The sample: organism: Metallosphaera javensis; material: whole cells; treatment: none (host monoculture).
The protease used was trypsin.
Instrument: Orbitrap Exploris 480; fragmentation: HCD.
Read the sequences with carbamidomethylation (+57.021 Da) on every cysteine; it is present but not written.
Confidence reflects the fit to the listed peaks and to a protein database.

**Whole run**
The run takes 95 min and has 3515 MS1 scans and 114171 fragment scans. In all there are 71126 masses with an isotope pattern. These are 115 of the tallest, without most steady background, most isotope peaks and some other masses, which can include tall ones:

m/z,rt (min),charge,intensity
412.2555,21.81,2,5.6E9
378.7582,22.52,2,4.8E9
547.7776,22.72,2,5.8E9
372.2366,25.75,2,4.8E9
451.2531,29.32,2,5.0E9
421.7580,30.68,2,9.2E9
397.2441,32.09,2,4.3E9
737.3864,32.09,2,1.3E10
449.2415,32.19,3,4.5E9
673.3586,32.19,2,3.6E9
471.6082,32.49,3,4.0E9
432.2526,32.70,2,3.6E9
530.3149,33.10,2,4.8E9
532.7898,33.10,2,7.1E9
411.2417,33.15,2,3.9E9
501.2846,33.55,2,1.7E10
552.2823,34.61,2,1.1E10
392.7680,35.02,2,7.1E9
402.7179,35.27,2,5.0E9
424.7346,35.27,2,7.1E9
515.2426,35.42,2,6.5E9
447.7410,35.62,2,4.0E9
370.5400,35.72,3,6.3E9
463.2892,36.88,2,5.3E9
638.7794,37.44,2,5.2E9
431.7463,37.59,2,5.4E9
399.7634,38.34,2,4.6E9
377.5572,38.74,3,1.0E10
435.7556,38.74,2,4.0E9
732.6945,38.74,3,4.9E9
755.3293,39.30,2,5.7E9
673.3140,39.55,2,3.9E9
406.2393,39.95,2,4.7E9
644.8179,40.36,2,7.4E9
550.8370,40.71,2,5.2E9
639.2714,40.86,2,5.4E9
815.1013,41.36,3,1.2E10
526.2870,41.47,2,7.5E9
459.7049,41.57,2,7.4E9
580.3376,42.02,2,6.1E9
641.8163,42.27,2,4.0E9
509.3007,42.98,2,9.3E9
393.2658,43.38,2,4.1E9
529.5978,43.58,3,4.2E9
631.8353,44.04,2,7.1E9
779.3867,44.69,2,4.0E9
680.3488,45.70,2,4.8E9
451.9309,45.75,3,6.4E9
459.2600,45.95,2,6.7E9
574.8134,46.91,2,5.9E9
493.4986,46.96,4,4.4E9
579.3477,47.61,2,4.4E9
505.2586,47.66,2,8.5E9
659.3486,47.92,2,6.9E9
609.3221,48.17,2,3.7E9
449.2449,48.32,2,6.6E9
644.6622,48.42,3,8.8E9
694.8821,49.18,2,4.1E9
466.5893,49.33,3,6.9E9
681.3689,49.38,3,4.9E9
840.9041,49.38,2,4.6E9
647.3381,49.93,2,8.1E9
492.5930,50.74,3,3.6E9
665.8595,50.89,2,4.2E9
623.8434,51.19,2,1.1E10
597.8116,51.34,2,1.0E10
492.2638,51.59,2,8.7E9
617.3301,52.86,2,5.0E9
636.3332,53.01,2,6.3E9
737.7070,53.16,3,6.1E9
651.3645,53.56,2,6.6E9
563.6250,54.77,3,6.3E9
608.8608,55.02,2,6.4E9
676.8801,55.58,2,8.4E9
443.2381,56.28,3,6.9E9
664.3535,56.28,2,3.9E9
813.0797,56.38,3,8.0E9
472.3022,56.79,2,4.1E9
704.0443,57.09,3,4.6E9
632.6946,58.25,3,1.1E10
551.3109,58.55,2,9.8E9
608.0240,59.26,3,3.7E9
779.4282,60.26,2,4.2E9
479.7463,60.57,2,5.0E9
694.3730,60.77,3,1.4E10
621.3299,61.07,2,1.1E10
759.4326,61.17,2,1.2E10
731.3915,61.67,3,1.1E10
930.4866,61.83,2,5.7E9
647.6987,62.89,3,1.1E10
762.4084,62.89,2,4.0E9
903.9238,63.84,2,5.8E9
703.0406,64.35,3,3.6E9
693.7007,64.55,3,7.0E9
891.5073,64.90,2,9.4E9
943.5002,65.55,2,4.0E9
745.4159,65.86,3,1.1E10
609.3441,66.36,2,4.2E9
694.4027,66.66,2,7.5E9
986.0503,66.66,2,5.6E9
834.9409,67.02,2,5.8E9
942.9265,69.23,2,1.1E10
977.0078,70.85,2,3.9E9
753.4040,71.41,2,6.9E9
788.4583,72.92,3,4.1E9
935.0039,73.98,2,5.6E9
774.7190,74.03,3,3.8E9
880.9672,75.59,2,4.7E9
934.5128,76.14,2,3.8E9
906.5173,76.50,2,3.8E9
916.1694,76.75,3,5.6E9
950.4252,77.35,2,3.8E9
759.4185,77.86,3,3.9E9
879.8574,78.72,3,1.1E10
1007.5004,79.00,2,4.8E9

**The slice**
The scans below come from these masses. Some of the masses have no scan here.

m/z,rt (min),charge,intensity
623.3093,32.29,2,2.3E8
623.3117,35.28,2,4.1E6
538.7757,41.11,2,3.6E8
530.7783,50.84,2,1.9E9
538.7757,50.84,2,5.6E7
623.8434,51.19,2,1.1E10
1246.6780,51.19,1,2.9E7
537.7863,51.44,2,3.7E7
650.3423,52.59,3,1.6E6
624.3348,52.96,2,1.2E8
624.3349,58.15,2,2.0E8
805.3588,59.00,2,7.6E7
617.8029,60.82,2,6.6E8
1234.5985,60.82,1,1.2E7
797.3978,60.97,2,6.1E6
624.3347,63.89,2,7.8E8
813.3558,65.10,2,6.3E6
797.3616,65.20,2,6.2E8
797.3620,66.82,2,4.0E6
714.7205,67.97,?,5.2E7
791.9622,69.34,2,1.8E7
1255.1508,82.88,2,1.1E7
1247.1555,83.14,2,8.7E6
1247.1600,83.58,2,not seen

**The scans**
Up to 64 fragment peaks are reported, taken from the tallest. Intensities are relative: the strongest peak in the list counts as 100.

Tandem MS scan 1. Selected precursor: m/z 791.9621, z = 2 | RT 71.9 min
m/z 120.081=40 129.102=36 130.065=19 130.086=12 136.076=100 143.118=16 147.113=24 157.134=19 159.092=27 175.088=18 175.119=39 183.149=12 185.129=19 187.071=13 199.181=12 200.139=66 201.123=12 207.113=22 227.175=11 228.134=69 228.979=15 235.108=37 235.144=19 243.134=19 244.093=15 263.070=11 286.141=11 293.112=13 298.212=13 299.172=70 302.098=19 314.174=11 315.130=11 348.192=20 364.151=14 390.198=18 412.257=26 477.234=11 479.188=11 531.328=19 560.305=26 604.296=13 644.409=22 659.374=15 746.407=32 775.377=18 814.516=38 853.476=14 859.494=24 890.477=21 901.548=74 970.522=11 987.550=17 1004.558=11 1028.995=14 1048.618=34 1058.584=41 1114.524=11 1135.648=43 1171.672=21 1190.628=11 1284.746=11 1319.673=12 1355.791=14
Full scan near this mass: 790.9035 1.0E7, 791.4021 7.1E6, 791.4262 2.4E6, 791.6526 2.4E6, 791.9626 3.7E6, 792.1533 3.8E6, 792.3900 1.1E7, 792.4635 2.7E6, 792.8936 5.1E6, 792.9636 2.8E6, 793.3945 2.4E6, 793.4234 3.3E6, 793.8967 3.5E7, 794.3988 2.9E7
What each peak is: {"y1-H2O": 129.102, "y1-NH3": 130.086, "y1": 147.113, "a2": 200.139, "b2": 228.134, "internal IAL": 298.212, "b3": 299.172, "y3": 390.198, "b4": 412.257, "y5": 560.305, "y6": 659.374, "y7": 746.407, "y8": 859.494, "y9-NH3": 970.522, "y9": 987.550, "y10": 1058.584, "y11": 1171.672, "y12": 1284.746, "y13": 1355.791}
Leading candidate: NIALLAQISVGINEK [99%]
Likely co-fragmented peptide: GEDM[+15.9949]SFSGLLTAALR (2+, m/z 792.39): y1 175.119, b2 187.071, b3 302.098, y5 531.328, y6 644.409, y8 814.516, y9 901.548, y10 1048.618, y11 1135.648

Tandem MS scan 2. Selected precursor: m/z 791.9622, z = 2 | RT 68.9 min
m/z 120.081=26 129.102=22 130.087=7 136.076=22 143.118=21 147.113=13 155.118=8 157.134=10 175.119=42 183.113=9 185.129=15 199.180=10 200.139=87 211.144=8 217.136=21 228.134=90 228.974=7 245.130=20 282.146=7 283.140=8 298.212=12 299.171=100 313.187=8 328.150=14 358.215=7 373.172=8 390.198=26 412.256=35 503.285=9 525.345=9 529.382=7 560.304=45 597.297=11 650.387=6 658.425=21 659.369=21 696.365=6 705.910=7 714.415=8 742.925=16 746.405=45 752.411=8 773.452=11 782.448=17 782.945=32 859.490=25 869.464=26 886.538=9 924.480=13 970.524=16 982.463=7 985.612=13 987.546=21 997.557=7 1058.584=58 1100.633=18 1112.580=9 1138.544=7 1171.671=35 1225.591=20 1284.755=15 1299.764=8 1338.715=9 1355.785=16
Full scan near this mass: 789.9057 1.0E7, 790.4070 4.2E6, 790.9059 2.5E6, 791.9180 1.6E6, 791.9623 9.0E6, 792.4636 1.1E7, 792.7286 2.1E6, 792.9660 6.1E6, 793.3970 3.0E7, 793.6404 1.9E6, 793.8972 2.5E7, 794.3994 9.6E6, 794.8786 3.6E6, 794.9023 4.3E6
The same precursor as scan 1, but 3 min earlier. Shared peaks include scan 1's y6, y7, y8, y9, y10, y11, y12 and y13.
What each peak is: {"y1-H2O": 129.102, "y1-NH3": 130.087, "y1": 147.113, "internal IA-CO": 157.134, "internal IA": 185.129, "a2": 200.139, "b2": 228.134, "b3-NH3": 282.146, "internal IAL": 298.212, "b3": 299.171, "internal LAQ": 313.187, "y3-NH3": 373.172, "y3": 390.198, "b4": 412.256, "y4": 503.285, "b5": 525.345, "y5": 560.304, "y6": 659.369, "y7": 746.405, "y8": 859.490, "y9-NH3": 970.524, "y9": 987.546, "y10": 1058.584, "y11": 1171.671, "y12": 1284.755, "y13": 1355.785}
Leading candidate: NIALLAQISVGINEK [99%]
Likely co-fragmented peptide: MLISGVDDGYFPLR (2+, m/z 791.90): y1 175.119, b2 245.130, b3 358.215, y6 752.411, y8 982.463, y11 1225.591

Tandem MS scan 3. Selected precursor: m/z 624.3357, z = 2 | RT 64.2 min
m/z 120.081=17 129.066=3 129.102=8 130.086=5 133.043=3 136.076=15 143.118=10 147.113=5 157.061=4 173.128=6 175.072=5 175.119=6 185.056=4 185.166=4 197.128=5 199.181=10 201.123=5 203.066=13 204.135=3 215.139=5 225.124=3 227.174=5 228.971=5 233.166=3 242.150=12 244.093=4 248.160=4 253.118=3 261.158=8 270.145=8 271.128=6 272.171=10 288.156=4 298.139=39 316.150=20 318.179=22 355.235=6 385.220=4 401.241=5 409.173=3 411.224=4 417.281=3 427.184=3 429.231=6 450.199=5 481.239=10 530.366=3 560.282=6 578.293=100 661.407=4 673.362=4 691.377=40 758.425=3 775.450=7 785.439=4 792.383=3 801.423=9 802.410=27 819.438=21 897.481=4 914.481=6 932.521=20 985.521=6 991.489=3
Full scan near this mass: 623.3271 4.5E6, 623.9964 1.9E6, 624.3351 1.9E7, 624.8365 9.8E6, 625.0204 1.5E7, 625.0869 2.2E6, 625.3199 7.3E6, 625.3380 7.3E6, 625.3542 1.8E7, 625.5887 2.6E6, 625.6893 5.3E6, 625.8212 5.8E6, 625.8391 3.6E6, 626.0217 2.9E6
What each peak is: {"y1-H2O": 129.102, "y1-NH3": 130.086, "Y immonium": 136.076, "y1": 147.113, "internal SL-CO": 173.128, "a2": 175.072, "b2-H2O": 185.056, "internal LL-CO": 199.181, "internal SL": 201.123, "b2": 203.066, "y2": 204.135, "internal LL": 227.174, "internal LQ": 242.150, "y3": 261.158, "a3": 288.156, "b3-H2O": 298.139, "b3": 316.150, "y4": 318.179, "internal LLQ": 355.235, "a4": 401.241, "b4-H2O": 411.224, "b4": 429.231, "y5": 481.239, "y6": 578.293, "y7": 691.377, "y8-NH3": 802.410, "y8": 819.438, "y9": 932.521}
Leading candidate: N[+0.9840]SLLQLPYGGGK [99%]

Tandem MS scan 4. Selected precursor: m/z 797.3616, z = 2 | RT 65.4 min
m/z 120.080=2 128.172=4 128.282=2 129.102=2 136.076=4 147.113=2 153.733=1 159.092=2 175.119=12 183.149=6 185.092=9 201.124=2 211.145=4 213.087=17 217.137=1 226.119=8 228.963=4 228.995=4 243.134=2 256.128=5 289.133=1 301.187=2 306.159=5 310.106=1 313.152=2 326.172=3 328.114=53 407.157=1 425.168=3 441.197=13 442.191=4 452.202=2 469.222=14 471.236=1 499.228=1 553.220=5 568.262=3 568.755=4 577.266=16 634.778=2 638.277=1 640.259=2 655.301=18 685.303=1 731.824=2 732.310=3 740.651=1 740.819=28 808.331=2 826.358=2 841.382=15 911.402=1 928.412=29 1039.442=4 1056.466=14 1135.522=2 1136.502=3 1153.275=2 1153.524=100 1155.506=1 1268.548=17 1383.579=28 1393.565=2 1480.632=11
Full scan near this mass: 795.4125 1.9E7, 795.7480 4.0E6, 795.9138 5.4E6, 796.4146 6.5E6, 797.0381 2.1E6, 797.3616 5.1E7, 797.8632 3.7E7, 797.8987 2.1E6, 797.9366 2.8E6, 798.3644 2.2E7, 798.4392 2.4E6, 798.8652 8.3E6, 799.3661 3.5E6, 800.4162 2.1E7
What each peak is: {"Y immonium": 136.076, "W immonium": 159.092, "y1": 175.119, "a2": 183.149, "internal PD-CO": 185.092, "b2": 211.145, "internal PD": 213.087, "internal PQ": 226.119, "y2-NH3": 289.133, "y2": 306.159, "internal PQS": 313.152, "b3": 326.172, "internal PDD": 328.114, "internal PDDP": 425.168, "b4": 441.197, "y3": 469.222, "internal PQSW": 499.228, "y8-H2O++": 568.262, "y8-NH3++": 568.755, "y8++": 577.266, "y9++": 634.778, "y4-NH3": 638.277, "internal PDDPQS": 640.259, "y4": 655.301, "y11-NH3++": 732.310, "y11++": 740.819, "y5": 841.382, "y6": 928.412, "y7-NH3": 1039.442, "y7": 1056.466, "y8-H2O": 1135.522, "y8-NH3": 1136.502, "y8": 1153.524, "y9": 1268.548, "y10": 1383.579, "y11": 1480.632}
Leading candidate: IPDDPQSWWYMR [99%]

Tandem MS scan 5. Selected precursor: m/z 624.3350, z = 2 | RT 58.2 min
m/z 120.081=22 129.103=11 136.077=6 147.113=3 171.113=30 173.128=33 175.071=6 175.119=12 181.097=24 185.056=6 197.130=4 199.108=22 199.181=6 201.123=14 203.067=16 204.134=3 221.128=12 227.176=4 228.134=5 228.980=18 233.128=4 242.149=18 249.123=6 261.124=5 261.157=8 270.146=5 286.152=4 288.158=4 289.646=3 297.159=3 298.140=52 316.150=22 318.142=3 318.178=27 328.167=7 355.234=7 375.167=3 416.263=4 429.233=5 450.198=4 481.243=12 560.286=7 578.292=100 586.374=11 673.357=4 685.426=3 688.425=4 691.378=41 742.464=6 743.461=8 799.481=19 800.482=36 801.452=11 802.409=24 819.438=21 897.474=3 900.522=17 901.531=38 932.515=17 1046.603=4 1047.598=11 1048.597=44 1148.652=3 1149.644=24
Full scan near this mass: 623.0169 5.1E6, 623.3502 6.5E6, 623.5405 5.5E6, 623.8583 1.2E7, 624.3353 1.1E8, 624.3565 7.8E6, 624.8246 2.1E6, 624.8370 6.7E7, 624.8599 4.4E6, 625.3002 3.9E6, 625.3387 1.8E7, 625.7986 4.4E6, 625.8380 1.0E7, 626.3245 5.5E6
The same precursor as scan 3, but 6 min earlier. The peaks in common include scan 3's y2, y3, y4, y5, y6, y7, y8 and y9.
What each peak is: {"y1-H2O": 129.103, "Y immonium": 136.077, "y1": 147.113, "internal SL-CO": 173.128, "a2": 175.071, "b2-H2O": 185.056, "internal LL-CO": 199.181, "internal SL": 201.123, "b2": 203.067, "y2": 204.134, "internal LL": 227.176, "internal PY-CO": 233.128, "internal LQ": 242.149, "internal PY": 261.124, "y3": 261.157, "a3": 288.158, "y6++": 289.646, "b3-H2O": 298.140, "b3": 316.150, "y4": 318.178, "internal LLQ": 355.234, "internal PYGG": 375.167, "b4": 429.233, "y5": 481.243, "y6": 578.292, "y7": 691.378, "y8-NH3": 802.409, "y8": 819.438, "y9": 932.515}
Leading candidate: N[+0.9840]SLLQLPYGGGK [99%]

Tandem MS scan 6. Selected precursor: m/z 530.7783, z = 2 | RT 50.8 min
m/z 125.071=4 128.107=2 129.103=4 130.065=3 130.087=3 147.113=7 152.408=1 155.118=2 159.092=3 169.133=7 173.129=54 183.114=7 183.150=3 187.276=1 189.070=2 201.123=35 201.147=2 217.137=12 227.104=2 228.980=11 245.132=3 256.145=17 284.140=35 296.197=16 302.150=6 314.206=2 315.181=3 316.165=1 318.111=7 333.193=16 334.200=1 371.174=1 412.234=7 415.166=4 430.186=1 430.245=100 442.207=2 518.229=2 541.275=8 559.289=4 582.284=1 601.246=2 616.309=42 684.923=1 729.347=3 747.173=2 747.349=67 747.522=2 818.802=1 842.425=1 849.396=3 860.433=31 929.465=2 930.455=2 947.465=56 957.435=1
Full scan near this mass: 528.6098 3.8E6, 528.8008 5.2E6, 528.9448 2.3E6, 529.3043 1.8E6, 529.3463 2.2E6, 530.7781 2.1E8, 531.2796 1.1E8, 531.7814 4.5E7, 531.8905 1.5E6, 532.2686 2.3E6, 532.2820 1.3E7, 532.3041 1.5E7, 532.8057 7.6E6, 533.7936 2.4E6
What each peak is: {"y1-H2O": 129.103, "y1-NH3": 130.087, "y1": 147.113, "W immonium": 159.092, "a2": 173.129, "b2-H2O": 183.114, "internal MG": 189.070, "b2": 201.123, "internal IM-CO": 217.137, "internal EP": 227.104, "internal IM": 245.132, "internal PW-CO": 256.145, "internal PW": 284.140, "b3-H2O": 296.197, "b3": 314.206, "y2-H2O": 315.181, "y2-NH3": 316.165, "internal MGE": 318.111, "y2": 333.193, "y3-H2O": 412.234, "internal MGEP": 415.166, "y3": 430.245, "y4-H2O": 541.275, "y4": 559.289, "y5": 616.309, "y6": 747.349, "y7-H2O": 842.425, "y7": 860.433, "y8": 947.465}
Leading candidate: ISIMGEPWK [99%]

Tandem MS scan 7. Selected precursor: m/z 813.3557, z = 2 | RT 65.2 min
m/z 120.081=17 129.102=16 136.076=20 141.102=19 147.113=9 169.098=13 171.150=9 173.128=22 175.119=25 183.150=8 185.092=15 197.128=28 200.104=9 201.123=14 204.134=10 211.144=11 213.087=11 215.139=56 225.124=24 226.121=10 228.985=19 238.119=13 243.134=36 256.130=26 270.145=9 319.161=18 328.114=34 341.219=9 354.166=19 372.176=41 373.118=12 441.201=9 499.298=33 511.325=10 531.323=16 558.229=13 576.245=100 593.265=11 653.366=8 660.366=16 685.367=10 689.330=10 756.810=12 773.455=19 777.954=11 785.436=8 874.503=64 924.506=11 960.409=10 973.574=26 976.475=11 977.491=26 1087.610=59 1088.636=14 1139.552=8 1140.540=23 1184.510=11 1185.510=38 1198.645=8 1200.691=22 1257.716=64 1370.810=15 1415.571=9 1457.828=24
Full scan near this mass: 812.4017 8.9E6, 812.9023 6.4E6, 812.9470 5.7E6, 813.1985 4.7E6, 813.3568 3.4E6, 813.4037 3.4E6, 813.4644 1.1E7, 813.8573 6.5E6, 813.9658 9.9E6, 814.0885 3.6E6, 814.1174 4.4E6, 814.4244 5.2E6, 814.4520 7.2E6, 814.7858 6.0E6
What each peak is: {"Y immonium": 136.076, "y1": 175.119, "a2": 183.150, "b2": 211.144, "b4": 441.201, "y8++": 593.265, "y11++": 756.810, "y6": 960.409, "y8": 1185.510, "y10": 1415.571}
Leading candidate: IPDDPQSWWYM[+31.9898]R [15%]; else IPDDPQSW[+31.9898]WYMR [10%]; else IPDDPQSWW[+31.9898]YMR [10%]; else other [65%]

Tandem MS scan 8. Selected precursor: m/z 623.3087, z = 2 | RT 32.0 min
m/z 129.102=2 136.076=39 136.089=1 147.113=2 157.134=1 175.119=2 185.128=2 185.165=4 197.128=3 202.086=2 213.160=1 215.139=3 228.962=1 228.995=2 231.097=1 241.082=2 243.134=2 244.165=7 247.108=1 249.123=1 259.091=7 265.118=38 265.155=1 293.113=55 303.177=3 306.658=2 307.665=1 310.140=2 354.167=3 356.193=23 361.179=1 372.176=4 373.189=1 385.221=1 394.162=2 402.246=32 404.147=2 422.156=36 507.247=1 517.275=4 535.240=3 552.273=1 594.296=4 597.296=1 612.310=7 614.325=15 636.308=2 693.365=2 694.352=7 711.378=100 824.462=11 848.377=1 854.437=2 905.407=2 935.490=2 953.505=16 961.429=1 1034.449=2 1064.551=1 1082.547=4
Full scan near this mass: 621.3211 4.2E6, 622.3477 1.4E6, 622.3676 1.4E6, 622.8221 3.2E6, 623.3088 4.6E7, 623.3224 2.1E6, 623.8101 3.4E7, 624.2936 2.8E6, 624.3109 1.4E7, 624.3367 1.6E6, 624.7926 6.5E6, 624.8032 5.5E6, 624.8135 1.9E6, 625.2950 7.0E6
What each peak is: -
Leading candidate: not identified

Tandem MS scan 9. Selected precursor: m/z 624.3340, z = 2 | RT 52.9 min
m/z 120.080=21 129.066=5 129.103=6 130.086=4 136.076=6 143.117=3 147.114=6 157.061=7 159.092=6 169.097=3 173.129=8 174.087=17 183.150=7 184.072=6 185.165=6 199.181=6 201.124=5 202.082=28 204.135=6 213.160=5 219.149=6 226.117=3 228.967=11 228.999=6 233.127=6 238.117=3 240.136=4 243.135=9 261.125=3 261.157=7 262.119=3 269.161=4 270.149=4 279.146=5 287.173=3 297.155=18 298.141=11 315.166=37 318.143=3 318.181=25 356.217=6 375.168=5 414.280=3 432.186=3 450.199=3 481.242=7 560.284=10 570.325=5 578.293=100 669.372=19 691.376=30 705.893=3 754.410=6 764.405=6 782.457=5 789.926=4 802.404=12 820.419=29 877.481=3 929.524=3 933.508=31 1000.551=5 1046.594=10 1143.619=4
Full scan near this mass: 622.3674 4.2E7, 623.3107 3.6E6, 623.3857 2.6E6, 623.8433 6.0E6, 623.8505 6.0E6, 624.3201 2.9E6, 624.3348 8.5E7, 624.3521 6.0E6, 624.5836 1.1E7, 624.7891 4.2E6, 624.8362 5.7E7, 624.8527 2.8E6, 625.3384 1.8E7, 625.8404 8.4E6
The same precursor as scan 5, but 5 min earlier. A modification may sit on another residue here, which would move the fragments between the two sites. Recurring here: scan 5's y1, y2, y3, y4, y5, y6 and y7.
What each peak is: {"y1-H2O": 129.103, "y1-NH3": 130.086, "Y immonium": 136.076, "y1": 147.114, "internal SL-CO": 173.129, "a2": 174.087, "b2-H2O": 184.072, "internal SL": 201.124, "b2": 202.082, "y2": 204.135, "internal PY-CO": 233.127, "internal LQ[+0.9840]": 243.135, "internal PY": 261.125, "y3": 261.157, "a3": 287.173, "b3-H2O": 297.155, "b3-NH3": 298.141, "b3": 315.166, "y4": 318.181, "internal LLQ[+0.9840]": 356.217, "internal PYGG": 375.168, "internal PYGGG": 432.186, "y5": 481.242, "y6": 578.293, "y7": 691.376, "y8": 820.419, "y9": 933.508, "y10": 1046.594}
Leading candidate: NSLLQ[+0.9840]LPYGGGK [99%]

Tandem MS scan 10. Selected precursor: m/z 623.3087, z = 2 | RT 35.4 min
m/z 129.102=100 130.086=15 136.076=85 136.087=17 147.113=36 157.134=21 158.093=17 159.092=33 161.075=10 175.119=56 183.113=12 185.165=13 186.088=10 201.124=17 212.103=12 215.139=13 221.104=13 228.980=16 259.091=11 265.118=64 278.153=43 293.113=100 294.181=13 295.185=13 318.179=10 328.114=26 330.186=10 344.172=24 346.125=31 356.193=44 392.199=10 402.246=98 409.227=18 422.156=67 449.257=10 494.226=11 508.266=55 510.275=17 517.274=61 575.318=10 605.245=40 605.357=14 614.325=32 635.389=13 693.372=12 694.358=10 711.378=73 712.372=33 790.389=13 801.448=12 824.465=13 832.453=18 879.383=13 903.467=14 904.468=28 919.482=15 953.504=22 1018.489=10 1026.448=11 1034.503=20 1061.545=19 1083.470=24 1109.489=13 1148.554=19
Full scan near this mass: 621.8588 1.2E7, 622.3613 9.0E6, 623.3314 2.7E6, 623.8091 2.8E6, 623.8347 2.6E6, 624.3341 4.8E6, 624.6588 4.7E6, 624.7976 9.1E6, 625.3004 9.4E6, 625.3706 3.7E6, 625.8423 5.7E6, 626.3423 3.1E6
What each peak is: -
Leading candidate: not identified

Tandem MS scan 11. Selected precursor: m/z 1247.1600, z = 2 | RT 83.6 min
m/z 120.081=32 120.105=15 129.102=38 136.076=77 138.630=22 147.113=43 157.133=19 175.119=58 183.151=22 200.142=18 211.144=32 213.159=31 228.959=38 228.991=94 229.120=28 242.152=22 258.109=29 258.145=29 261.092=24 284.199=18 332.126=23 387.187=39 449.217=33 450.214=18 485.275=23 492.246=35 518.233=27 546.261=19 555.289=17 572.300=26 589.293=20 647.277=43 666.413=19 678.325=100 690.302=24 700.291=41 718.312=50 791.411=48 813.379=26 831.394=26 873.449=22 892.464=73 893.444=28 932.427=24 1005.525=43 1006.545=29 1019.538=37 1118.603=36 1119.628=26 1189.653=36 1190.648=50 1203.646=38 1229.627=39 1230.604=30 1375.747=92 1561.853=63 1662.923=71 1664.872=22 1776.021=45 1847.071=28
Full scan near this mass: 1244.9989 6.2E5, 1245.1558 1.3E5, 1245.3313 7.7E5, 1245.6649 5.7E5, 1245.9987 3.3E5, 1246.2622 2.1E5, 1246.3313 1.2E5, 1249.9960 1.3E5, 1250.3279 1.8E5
What each peak is: {"y1-H2O": 129.102, "y1": 147.113, "internal VE": 229.120, "b3": 258.145, "internal EM": 261.092, "internal VAL": 284.199, "internal MEA": 332.126, "b4": 387.187, "y4": 492.246, "b5": 518.233, "b6": 647.277, "y5": 678.325, "b7-H2O": 700.291, "b7": 718.312, "y6": 791.411, "b8-H2O": 813.379, "b8": 831.394, "y7": 892.464, "b9": 932.427, "y8": 1005.525, "y20++": 1118.603, "y10": 1189.653, "y10 iso1": 1190.648, "y12": 1375.747, "y14": 1561.853, "y15": 1662.923, "y16": 1776.021, "y17": 1847.071}
Leading candidate: TGVEMEALTSVSVALLTIWDMVK [90%]

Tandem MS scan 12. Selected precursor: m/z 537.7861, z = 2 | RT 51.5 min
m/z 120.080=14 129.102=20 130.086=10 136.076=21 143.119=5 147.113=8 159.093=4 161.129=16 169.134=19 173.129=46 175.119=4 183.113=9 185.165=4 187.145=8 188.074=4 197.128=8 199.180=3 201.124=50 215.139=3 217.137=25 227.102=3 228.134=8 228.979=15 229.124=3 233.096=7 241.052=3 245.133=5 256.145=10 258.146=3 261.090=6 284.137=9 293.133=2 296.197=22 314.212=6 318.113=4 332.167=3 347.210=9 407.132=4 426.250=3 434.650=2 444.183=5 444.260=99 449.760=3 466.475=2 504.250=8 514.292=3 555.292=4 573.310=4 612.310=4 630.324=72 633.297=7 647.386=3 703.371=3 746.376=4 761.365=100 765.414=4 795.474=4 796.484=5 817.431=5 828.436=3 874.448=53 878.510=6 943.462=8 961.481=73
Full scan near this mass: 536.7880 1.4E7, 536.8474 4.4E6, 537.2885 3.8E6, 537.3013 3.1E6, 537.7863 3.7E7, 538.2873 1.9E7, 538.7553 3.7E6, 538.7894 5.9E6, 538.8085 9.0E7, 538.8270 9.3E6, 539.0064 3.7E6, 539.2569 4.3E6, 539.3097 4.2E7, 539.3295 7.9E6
What each peak is: -
Leading candidate: not identified

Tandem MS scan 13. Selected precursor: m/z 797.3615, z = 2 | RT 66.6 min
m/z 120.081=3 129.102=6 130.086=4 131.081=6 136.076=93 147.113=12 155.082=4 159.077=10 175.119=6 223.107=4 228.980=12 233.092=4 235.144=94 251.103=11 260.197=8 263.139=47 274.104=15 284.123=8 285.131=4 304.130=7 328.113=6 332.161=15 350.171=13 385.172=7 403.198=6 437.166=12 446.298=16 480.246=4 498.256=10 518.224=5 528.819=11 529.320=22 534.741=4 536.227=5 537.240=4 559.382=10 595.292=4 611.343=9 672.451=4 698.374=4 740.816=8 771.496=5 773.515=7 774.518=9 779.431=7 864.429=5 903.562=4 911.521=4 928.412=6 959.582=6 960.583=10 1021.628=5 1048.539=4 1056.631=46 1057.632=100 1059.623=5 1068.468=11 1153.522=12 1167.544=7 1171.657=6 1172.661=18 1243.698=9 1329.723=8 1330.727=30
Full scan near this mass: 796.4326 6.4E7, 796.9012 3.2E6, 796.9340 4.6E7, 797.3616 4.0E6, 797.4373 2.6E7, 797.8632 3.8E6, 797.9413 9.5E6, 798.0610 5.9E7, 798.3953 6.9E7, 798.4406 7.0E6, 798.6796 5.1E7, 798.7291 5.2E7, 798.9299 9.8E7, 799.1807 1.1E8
Same precursor as scan 4. Recurring here: that scan's y1, y6, y8 and y11++.
What each peak is: {"Y immonium": 136.076, "y1": 175.119, "y11++": 740.816, "y6": 928.412, "y8": 1153.522}
Leading candidate: IPDDPQSWWYMR [90%]

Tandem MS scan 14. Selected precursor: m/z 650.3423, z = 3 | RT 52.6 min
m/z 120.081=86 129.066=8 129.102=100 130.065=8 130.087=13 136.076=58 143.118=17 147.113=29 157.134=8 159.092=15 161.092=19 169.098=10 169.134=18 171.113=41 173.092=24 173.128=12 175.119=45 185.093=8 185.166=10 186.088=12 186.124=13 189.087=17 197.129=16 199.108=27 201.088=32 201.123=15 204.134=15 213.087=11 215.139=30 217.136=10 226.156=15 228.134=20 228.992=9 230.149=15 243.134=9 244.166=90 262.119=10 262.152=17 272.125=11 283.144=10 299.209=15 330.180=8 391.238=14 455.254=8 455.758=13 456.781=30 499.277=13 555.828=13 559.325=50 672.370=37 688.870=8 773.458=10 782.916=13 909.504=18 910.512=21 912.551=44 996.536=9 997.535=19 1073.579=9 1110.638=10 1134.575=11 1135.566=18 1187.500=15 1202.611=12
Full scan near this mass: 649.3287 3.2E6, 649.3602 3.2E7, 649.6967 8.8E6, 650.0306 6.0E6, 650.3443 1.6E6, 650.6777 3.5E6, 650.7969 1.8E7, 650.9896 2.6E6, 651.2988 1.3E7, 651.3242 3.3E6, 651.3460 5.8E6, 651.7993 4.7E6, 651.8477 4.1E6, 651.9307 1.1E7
What each peak is: {"F immonium": 120.081, "W immonium": 159.092, "a2": 173.092, "y1": 175.119, "b2": 201.088, "b3": 272.125, "y6": 773.458, "y12++": 782.916, "y8": 1073.579, "y9": 1202.611}
Leading candidate: AEALSFKENWDEILKR [90%]

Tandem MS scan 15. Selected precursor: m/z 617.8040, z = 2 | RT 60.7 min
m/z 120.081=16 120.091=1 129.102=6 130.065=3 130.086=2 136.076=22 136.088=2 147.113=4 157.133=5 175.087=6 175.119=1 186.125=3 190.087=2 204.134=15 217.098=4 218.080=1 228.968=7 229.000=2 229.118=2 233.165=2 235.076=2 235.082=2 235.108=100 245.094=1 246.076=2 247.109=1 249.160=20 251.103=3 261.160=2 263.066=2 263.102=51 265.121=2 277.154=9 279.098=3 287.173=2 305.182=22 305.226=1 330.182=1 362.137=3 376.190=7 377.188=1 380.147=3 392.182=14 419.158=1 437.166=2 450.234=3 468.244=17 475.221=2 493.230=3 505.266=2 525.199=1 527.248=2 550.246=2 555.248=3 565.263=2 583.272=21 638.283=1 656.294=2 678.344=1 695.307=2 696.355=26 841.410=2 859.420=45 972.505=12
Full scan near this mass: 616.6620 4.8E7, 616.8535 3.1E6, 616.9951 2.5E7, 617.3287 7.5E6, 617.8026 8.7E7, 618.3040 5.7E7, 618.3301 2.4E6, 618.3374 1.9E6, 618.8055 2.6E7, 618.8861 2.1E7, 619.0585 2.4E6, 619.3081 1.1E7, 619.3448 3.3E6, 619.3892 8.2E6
What each peak is: {"F immonium": 120.081, "y1-H2O": 129.102, "y1-NH3": 130.086, "Y immonium": 136.076, "y1": 147.113, "y2-H2O": 186.125, "y2": 204.134, "internal ID": 229.118, "internal FI-CO": 233.165, "a2": 235.108, "b2-H2O": 245.094, "internal IY-CO": 249.160, "internal DY-CO": 251.103, "internal FI": 261.160, "b2": 263.102, "internal IY": 277.154, "internal DY": 279.098, "y3-H2O": 287.173, "y3": 305.182, "internal DYT-H2O": 362.137, "b3": 376.190, "internal DYT": 380.147, "internal YID": 392.182, "internal DYTG": 437.166, "y4-H2O": 450.234, "y4": 468.244, "internal IDYT": 493.230, "internal IYID": 505.266, "internal YIDY": 555.248, "y5-H2O": 565.263, "y5": 583.272, "y6-H2O": 678.344, "y6": 696.355, "y7-H2O": 841.410, "y7": 859.420, "y8": 972.505}
Leading candidate: DFIYIDYTGK [99%]

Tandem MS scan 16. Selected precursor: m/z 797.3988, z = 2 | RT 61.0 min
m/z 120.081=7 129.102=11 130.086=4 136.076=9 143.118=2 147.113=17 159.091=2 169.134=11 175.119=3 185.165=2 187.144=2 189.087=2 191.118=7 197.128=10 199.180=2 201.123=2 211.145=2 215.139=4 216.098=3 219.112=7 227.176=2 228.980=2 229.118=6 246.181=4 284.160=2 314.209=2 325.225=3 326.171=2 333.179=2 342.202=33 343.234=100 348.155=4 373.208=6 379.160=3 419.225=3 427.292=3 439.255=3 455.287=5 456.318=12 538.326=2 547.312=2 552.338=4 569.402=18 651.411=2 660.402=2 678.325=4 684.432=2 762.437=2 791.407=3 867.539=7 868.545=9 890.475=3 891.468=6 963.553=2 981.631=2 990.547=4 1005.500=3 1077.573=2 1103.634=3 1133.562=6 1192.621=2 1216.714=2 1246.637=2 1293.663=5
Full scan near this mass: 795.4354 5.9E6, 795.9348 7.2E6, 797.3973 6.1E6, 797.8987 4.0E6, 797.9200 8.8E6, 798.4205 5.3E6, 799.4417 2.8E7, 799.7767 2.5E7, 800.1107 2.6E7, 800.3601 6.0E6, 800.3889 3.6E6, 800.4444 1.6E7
What each peak is: {"F immonium": 120.081, "y1-H2O": 129.102, "y1-NH3": 130.086, "y1": 147.113, "a2": 191.118, "b2": 219.112, "b3": 348.155, "y5": 419.225, "y7": 678.325, "y8": 791.407, "y9": 890.475, "y10": 1005.500, "y12": 1133.562, "y13": 1246.637}
Leading candidate: AFELGADVICVSAGGK [99%]
Likely co-fragmented peptide: TSITDNGFVLTIGEK (2+, m/z 797.92): b2 189.087, y3 333.179, y5 547.312, y9 963.553, y11 1192.621, y12 1293.663

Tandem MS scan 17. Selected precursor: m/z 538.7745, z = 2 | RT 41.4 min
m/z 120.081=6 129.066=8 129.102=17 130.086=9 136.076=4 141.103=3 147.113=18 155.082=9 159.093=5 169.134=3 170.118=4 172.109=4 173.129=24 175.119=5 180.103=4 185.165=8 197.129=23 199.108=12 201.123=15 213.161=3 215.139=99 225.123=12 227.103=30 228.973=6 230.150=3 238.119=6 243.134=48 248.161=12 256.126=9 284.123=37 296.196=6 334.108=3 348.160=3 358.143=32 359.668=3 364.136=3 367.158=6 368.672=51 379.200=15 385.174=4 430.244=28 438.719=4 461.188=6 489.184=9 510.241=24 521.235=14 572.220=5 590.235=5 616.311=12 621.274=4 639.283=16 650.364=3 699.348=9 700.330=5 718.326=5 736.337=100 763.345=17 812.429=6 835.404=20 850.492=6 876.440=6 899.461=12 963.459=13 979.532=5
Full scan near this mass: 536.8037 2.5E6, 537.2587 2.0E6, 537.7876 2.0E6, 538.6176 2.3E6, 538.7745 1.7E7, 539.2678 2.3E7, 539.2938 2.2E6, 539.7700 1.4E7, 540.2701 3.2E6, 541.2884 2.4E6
Compared with scan 6, the neutral mass is about 15.99 Da heavier. Shared peaks include scan 6's b2, y1, y3 and y5. Moved by the same mass: that scan's y6 to 763.345, y7 to 876.440, y8 to 963.459.
What each peak is: {"y1-H2O": 129.102, "y1-NH3": 130.086, "y1": 147.113, "W immonium": 159.093, "a2": 173.129, "b2": 201.123, "b3-H2O": 296.196, "y3": 430.244, "y7++": 438.719, "y5": 616.311, "y6-CH4SO": 699.348, "y6": 763.345, "y7-CH4SO": 812.429, "y7": 876.440, "y8-CH4SO": 899.461, "y8": 963.459}
Leading candidate: ISIM[+15.9949]GEPWK [99%]

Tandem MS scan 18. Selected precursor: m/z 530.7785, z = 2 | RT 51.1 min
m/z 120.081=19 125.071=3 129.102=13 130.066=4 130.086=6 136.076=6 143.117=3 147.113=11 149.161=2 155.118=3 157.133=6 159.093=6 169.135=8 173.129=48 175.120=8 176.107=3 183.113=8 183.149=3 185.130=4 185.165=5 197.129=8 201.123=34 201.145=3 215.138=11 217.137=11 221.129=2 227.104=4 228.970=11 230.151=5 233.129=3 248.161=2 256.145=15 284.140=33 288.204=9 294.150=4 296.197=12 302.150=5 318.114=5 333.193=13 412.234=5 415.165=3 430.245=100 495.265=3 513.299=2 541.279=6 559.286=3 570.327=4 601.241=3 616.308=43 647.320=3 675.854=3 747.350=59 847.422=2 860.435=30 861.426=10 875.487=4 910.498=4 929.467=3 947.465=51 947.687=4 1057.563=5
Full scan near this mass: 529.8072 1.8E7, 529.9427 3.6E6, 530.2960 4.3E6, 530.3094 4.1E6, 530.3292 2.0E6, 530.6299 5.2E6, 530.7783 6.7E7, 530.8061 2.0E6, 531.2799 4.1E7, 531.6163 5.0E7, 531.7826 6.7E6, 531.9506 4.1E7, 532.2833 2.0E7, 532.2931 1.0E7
Same precursor as scan 6 and at about the same time. Recurring here: scan 6's y1, y2, y3, y4, y5, y6, y7 and y8.
What each peak is: {"y1-H2O": 129.102, "y1-NH3": 130.086, "y1": 147.113, "W immonium": 159.093, "a2": 173.129, "b2-H2O": 183.113, "b2": 201.123, "internal EP": 227.104, "internal PW-CO": 256.145, "internal PW": 284.140, "b3-H2O": 296.197, "internal MGE": 318.114, "y2": 333.193, "y3-H2O": 412.234, "internal MGEP": 415.165, "y3": 430.245, "y4-H2O": 541.279, "y4": 559.286, "y5": 616.308, "y6": 747.350, "y7": 860.435, "y8": 947.465}
Leading candidate: ISIMGEPWK [99%]

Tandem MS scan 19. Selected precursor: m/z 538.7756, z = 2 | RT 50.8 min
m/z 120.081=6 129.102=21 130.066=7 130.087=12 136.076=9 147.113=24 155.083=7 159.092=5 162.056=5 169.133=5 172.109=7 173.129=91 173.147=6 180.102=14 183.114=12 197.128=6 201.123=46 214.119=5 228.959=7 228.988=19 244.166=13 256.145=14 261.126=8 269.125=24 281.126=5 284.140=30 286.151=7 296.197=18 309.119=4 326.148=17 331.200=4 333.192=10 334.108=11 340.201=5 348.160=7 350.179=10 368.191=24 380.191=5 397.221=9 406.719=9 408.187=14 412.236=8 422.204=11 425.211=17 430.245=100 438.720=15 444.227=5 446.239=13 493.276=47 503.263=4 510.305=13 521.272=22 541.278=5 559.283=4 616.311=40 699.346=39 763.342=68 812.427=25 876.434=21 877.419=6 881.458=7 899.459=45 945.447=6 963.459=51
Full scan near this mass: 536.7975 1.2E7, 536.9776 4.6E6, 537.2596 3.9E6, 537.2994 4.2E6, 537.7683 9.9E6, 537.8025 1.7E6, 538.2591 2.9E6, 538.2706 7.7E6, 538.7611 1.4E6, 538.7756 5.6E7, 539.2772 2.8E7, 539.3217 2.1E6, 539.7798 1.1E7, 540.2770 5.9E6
The same precursor as scan 17, but 9 min later. The peaks in common include scan 17's b2, y1, y3, y5, y6, y7, y7++ and y8.
What each peak is: {"y1-H2O": 129.102, "y1-NH3": 130.087, "y1": 147.113, "W immonium": 159.092, "a2": 173.129, "b2-H2O": 183.114, "b2": 201.123, "internal PW-CO": 256.145, "internal IM[+15.9949]": 261.126, "internal PW": 284.140, "b3-H2O": 296.197, "y2": 333.192, "internal M[+15.9949]GE": 334.108, "internal SIM[+15.9949]": 348.160, "y7-CH4SO++": 406.719, "y3-H2O": 412.236, "y3": 430.245, "y7++": 438.720, "y4-H2O": 541.278, "y4": 559.283, "y5": 616.311, "y6-CH4SO": 699.346, "y6": 763.342, "y7-CH4SO": 812.427, "y7": 876.434, "y8-CH4SO": 899.459, "y8-H2O": 945.447, "y8": 963.459}
Leading candidate: ISIM[+15.9949]GEPWK [99%]

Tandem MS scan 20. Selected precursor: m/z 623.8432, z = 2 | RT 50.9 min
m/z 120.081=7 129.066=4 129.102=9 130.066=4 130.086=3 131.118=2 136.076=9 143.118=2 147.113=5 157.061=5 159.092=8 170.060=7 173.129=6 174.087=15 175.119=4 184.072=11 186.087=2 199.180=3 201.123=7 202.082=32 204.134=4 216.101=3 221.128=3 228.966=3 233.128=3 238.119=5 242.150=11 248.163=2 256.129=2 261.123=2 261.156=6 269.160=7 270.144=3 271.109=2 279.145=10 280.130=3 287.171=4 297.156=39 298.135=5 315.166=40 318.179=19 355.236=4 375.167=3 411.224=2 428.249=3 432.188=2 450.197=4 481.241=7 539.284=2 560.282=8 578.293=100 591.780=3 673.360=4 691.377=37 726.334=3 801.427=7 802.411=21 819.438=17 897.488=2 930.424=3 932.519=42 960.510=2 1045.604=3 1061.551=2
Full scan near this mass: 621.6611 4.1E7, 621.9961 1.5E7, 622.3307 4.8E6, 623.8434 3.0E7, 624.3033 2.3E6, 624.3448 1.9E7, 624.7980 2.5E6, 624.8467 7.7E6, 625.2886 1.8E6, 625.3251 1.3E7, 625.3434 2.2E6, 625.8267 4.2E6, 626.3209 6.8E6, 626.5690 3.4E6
Relative to scan 9, this peptide measures about 0.98 Da lighter. Shared peaks include that scan's b3, y1, y2, y3, y4, y5, y6 and y7. Moved by the same mass: that scan's y8 to 819.438, y9 to 932.519, y10 to 1045.604.
What each peak is: {"y1-H2O": 129.102, "y1-NH3": 130.086, "Y immonium": 136.076, "y1": 147.113, "internal SL-CO": 173.129, "a2": 174.087, "b2-H2O": 184.072, "internal SL": 201.123, "b2": 202.082, "y2": 204.134, "internal PY-CO": 233.128, "internal LQ": 242.150, "internal PY": 261.123, "y3": 261.156, "a3": 287.171, "b3-H2O": 297.156, "b3": 315.166, "y4": 318.179, "internal LLQ": 355.236, "internal PYGG": 375.167, "b4-NH3": 411.224, "b4": 428.249, "internal PYGGG": 432.188, "y5": 481.241, "b5-NH3": 539.284, "y6": 578.293, "y7": 691.377, "y8-NH3": 802.411, "y8": 819.438, "y9": 932.519, "y10": 1045.604}
Leading candidate: NSLLQLPYGGGK [99%]

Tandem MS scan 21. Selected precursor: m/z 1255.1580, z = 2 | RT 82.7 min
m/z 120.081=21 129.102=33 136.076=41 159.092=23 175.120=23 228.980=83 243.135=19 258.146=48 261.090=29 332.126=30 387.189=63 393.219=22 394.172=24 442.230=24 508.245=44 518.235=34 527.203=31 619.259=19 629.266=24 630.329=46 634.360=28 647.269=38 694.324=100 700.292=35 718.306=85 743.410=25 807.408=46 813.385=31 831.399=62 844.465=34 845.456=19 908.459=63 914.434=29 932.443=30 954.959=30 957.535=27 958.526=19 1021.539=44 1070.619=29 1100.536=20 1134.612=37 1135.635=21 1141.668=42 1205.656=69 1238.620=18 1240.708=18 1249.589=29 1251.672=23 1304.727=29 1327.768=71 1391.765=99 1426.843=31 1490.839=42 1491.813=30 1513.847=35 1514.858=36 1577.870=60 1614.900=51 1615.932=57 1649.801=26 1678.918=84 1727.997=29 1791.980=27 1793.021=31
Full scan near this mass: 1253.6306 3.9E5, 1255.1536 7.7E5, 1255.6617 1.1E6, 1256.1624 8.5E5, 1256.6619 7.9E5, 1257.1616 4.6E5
Relative to scan 11, the neutral mass is about 16.00 Da heavier. Shared peaks include that scan's b3, b4, b5, b6, b7, b8 and b9. Moved by the same mass: that scan's y4 to 508.245, y5 to 694.324, y6 to 807.408, y7 to 908.459, y8 to 1021.539.
What each peak is: {"y1-H2O": 129.102, "W immonium": 159.092, "b3": 258.146, "internal EM": 261.090, "internal MEA": 332.126, "b4": 387.189, "y3": 393.219, "y4": 508.245, "b5": 518.235, "b6-H2O": 629.266, "y5-CH4SO": 630.329, "b6": 647.269, "y5": 694.324, "b7-H2O": 700.292, "b7": 718.306, "y6-CH4SO": 743.410, "y6": 807.408, "b8-H2O": 813.385, "b8": 831.399, "y7": 908.459, "b9-H2O": 914.434, "b9": 932.443, "y8": 1021.539, "b11-H2O": 1100.536, "y9": 1134.612, "y10-CH4SO": 1141.668, "y10": 1205.656, "y11": 1304.727, "y12-CH4SO": 1327.768, "y12": 1391.765, "y13-CH4SO": 1426.843, "y13": 1490.839, "y14": 1577.870, "y15": 1678.918, "y16-CH4SO": 1727.997, "y16": 1791.980}
Leading candidate: TGVEMEALTSVSVALLTIWDM[+15.9949]VK [90%]

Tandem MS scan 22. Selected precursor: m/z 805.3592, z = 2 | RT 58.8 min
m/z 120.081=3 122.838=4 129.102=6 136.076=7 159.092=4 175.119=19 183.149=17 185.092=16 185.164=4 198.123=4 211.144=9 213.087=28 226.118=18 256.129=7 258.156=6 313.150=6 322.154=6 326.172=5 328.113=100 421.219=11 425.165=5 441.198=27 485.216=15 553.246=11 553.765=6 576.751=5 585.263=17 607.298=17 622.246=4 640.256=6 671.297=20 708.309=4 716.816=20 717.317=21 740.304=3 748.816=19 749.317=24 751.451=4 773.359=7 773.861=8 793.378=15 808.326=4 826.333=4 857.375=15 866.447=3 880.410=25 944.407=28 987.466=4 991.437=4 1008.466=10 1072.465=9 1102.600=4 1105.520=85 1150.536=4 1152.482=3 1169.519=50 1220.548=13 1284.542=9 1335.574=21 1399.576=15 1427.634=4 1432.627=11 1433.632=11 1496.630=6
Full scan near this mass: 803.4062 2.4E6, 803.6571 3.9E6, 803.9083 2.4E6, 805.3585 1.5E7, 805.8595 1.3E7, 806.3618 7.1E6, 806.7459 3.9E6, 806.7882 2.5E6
Relative to scan 4, this peptide measures about 16.00 Da heavier. Recurring here: scan 4's b2, b3, b4 and y1. Moved by the same mass: scan 4's y2 to 322.154, y3 to 485.216, y4 to 671.297, y5 to 857.375, y6 to 944.407.
What each peak is: {"Y immonium": 136.076, "W immonium": 159.092, "y1": 175.119, "a2": 183.149, "b2": 211.144, "y2-CH4SO": 258.156, "internal PQS": 313.150, "y2": 322.154, "b3": 326.172, "internal PDD": 328.113, "y3-CH4SO": 421.219, "internal PDDP": 425.165, "b4": 441.198, "y3": 485.216, "y8-NH3++": 576.751, "y8++": 585.263, "y4-CH4SO": 607.298, "internal PDDPQS": 640.256, "y4": 671.297, "y11-CH4SO++": 716.816, "y11-CH4SO++ iso1": 717.317, "y11-NH3++": 740.304, "y11++": 748.816, "y11++ iso1": 749.317, "precursor-CH4SO++": 773.359, "precursor-CH4SO++ iso1": 773.861, "y5-CH4SO": 793.378, "y5": 857.375, "y6-CH4SO": 880.410, "y6": 944.407, "y7-CH4SO": 1008.466, "y7": 1072.465, "y8-CH4SO": 1105.520, "y8-NH3": 1152.482, "y8": 1169.519, "y9-CH4SO": 1220.548, "y9": 1284.542, "y10-CH4SO": 1335.574, "y10": 1399.576, "y11-CH4SO": 1432.627, "y11-CH4SO iso1": 1433.632, "y11": 1496.630}
Leading candidate: IPDDPQSWWYM[+15.9949]R [99%]

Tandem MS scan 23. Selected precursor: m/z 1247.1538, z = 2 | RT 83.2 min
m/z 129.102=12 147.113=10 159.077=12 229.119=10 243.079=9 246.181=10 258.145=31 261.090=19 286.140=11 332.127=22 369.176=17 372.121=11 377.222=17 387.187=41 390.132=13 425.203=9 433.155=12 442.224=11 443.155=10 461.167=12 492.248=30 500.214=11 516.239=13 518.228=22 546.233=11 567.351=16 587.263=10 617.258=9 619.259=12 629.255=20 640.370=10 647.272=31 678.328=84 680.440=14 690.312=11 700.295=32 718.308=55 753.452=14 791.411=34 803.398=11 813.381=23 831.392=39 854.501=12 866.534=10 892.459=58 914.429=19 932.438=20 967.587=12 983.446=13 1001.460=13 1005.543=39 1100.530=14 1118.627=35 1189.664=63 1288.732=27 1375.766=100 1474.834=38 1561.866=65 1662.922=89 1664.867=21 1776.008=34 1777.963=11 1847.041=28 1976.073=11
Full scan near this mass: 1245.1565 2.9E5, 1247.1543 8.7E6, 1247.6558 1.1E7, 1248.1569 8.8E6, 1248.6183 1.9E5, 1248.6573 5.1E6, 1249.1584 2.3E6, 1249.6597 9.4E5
The same precursor as scan 11 and at about the same time. Recurring here: that scan's y7, y8, y10, y12, y14, y15, y16 and y17.
What each peak is: {"y1-H2O": 129.102, "y1": 147.113, "b2": 159.077, "internal VE": 229.119, "internal EM-H2O": 243.079, "y2": 246.181, "b3": 258.145, "internal EM": 261.090, "internal GVE": 286.140, "internal MEA": 332.127, "b4-H2O": 369.176, "internal EME-H2O": 372.121, "y3": 377.222, "b4": 387.187, "internal EME": 390.132, "internal WDM": 433.155, "internal EMEA": 461.167, "y4": 492.248, "b5-H2O": 500.214, "b5": 518.228, "b6-H2O": 629.255, "b6": 647.272, "y5": 678.328, "a7": 690.312, "b7-H2O": 700.295, "b7": 718.308, "y6": 791.411, "a8": 803.398, "b8-H2O": 813.381, "b8": 831.392, "y7": 892.459, "b9-H2O": 914.429, "b9": 932.438, "b10-H2O": 1001.460, "y8": 1005.543, "b11-H2O": 1100.530, "y9": 1118.627, "y10": 1189.664, "y11": 1288.732, "y12": 1375.766, "y13": 1474.834, "y14": 1561.866, "y15": 1662.922, "y16": 1776.008, "y17": 1847.041, "y18": 1976.073}
Leading candidate: TGVEMEALTSVSVALLTIWDMVK [99%]

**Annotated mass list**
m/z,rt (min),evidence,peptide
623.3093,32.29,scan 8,unassigned
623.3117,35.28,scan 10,unassigned
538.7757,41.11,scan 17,ISIM[+15.9949]GEPWK
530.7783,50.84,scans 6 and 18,ISIMGEPWK
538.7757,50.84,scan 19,ISIM[+15.9949]GEPWK
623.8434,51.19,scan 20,NSLLQLPYGGGK
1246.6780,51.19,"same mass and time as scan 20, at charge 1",NSLLQLPYGGGK
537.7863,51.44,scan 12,unassigned
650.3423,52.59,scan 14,AEALSFKENWDEILKR
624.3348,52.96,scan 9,NSLLQ[+0.9840]LPYGGGK
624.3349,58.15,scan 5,N[+0.9840]SLLQLPYGGGK
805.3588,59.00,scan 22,IPDDPQSWWYM[+15.9949]R
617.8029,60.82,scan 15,DFIYIDYTGK
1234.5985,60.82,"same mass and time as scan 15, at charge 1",DFIYIDYTGK
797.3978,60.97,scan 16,AFELGADVICVSAGGK
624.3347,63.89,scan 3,N[+0.9840]SLLQLPYGGGK
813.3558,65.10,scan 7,IPDDPQSWWYM[+31.9898]R (only a guess)
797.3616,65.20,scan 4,IPDDPQSWWYMR
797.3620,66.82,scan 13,IPDDPQSWWYMR
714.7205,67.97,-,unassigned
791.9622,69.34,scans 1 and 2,NIALLAQISVGINEK
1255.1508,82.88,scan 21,TGVEMEALTSVSVALLTIWDM[+15.9949]VK
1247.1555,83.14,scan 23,TGVEMEALTSVSVALLTIWDMVK
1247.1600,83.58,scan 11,TGVEMEALTSVSVALLTIWDMVK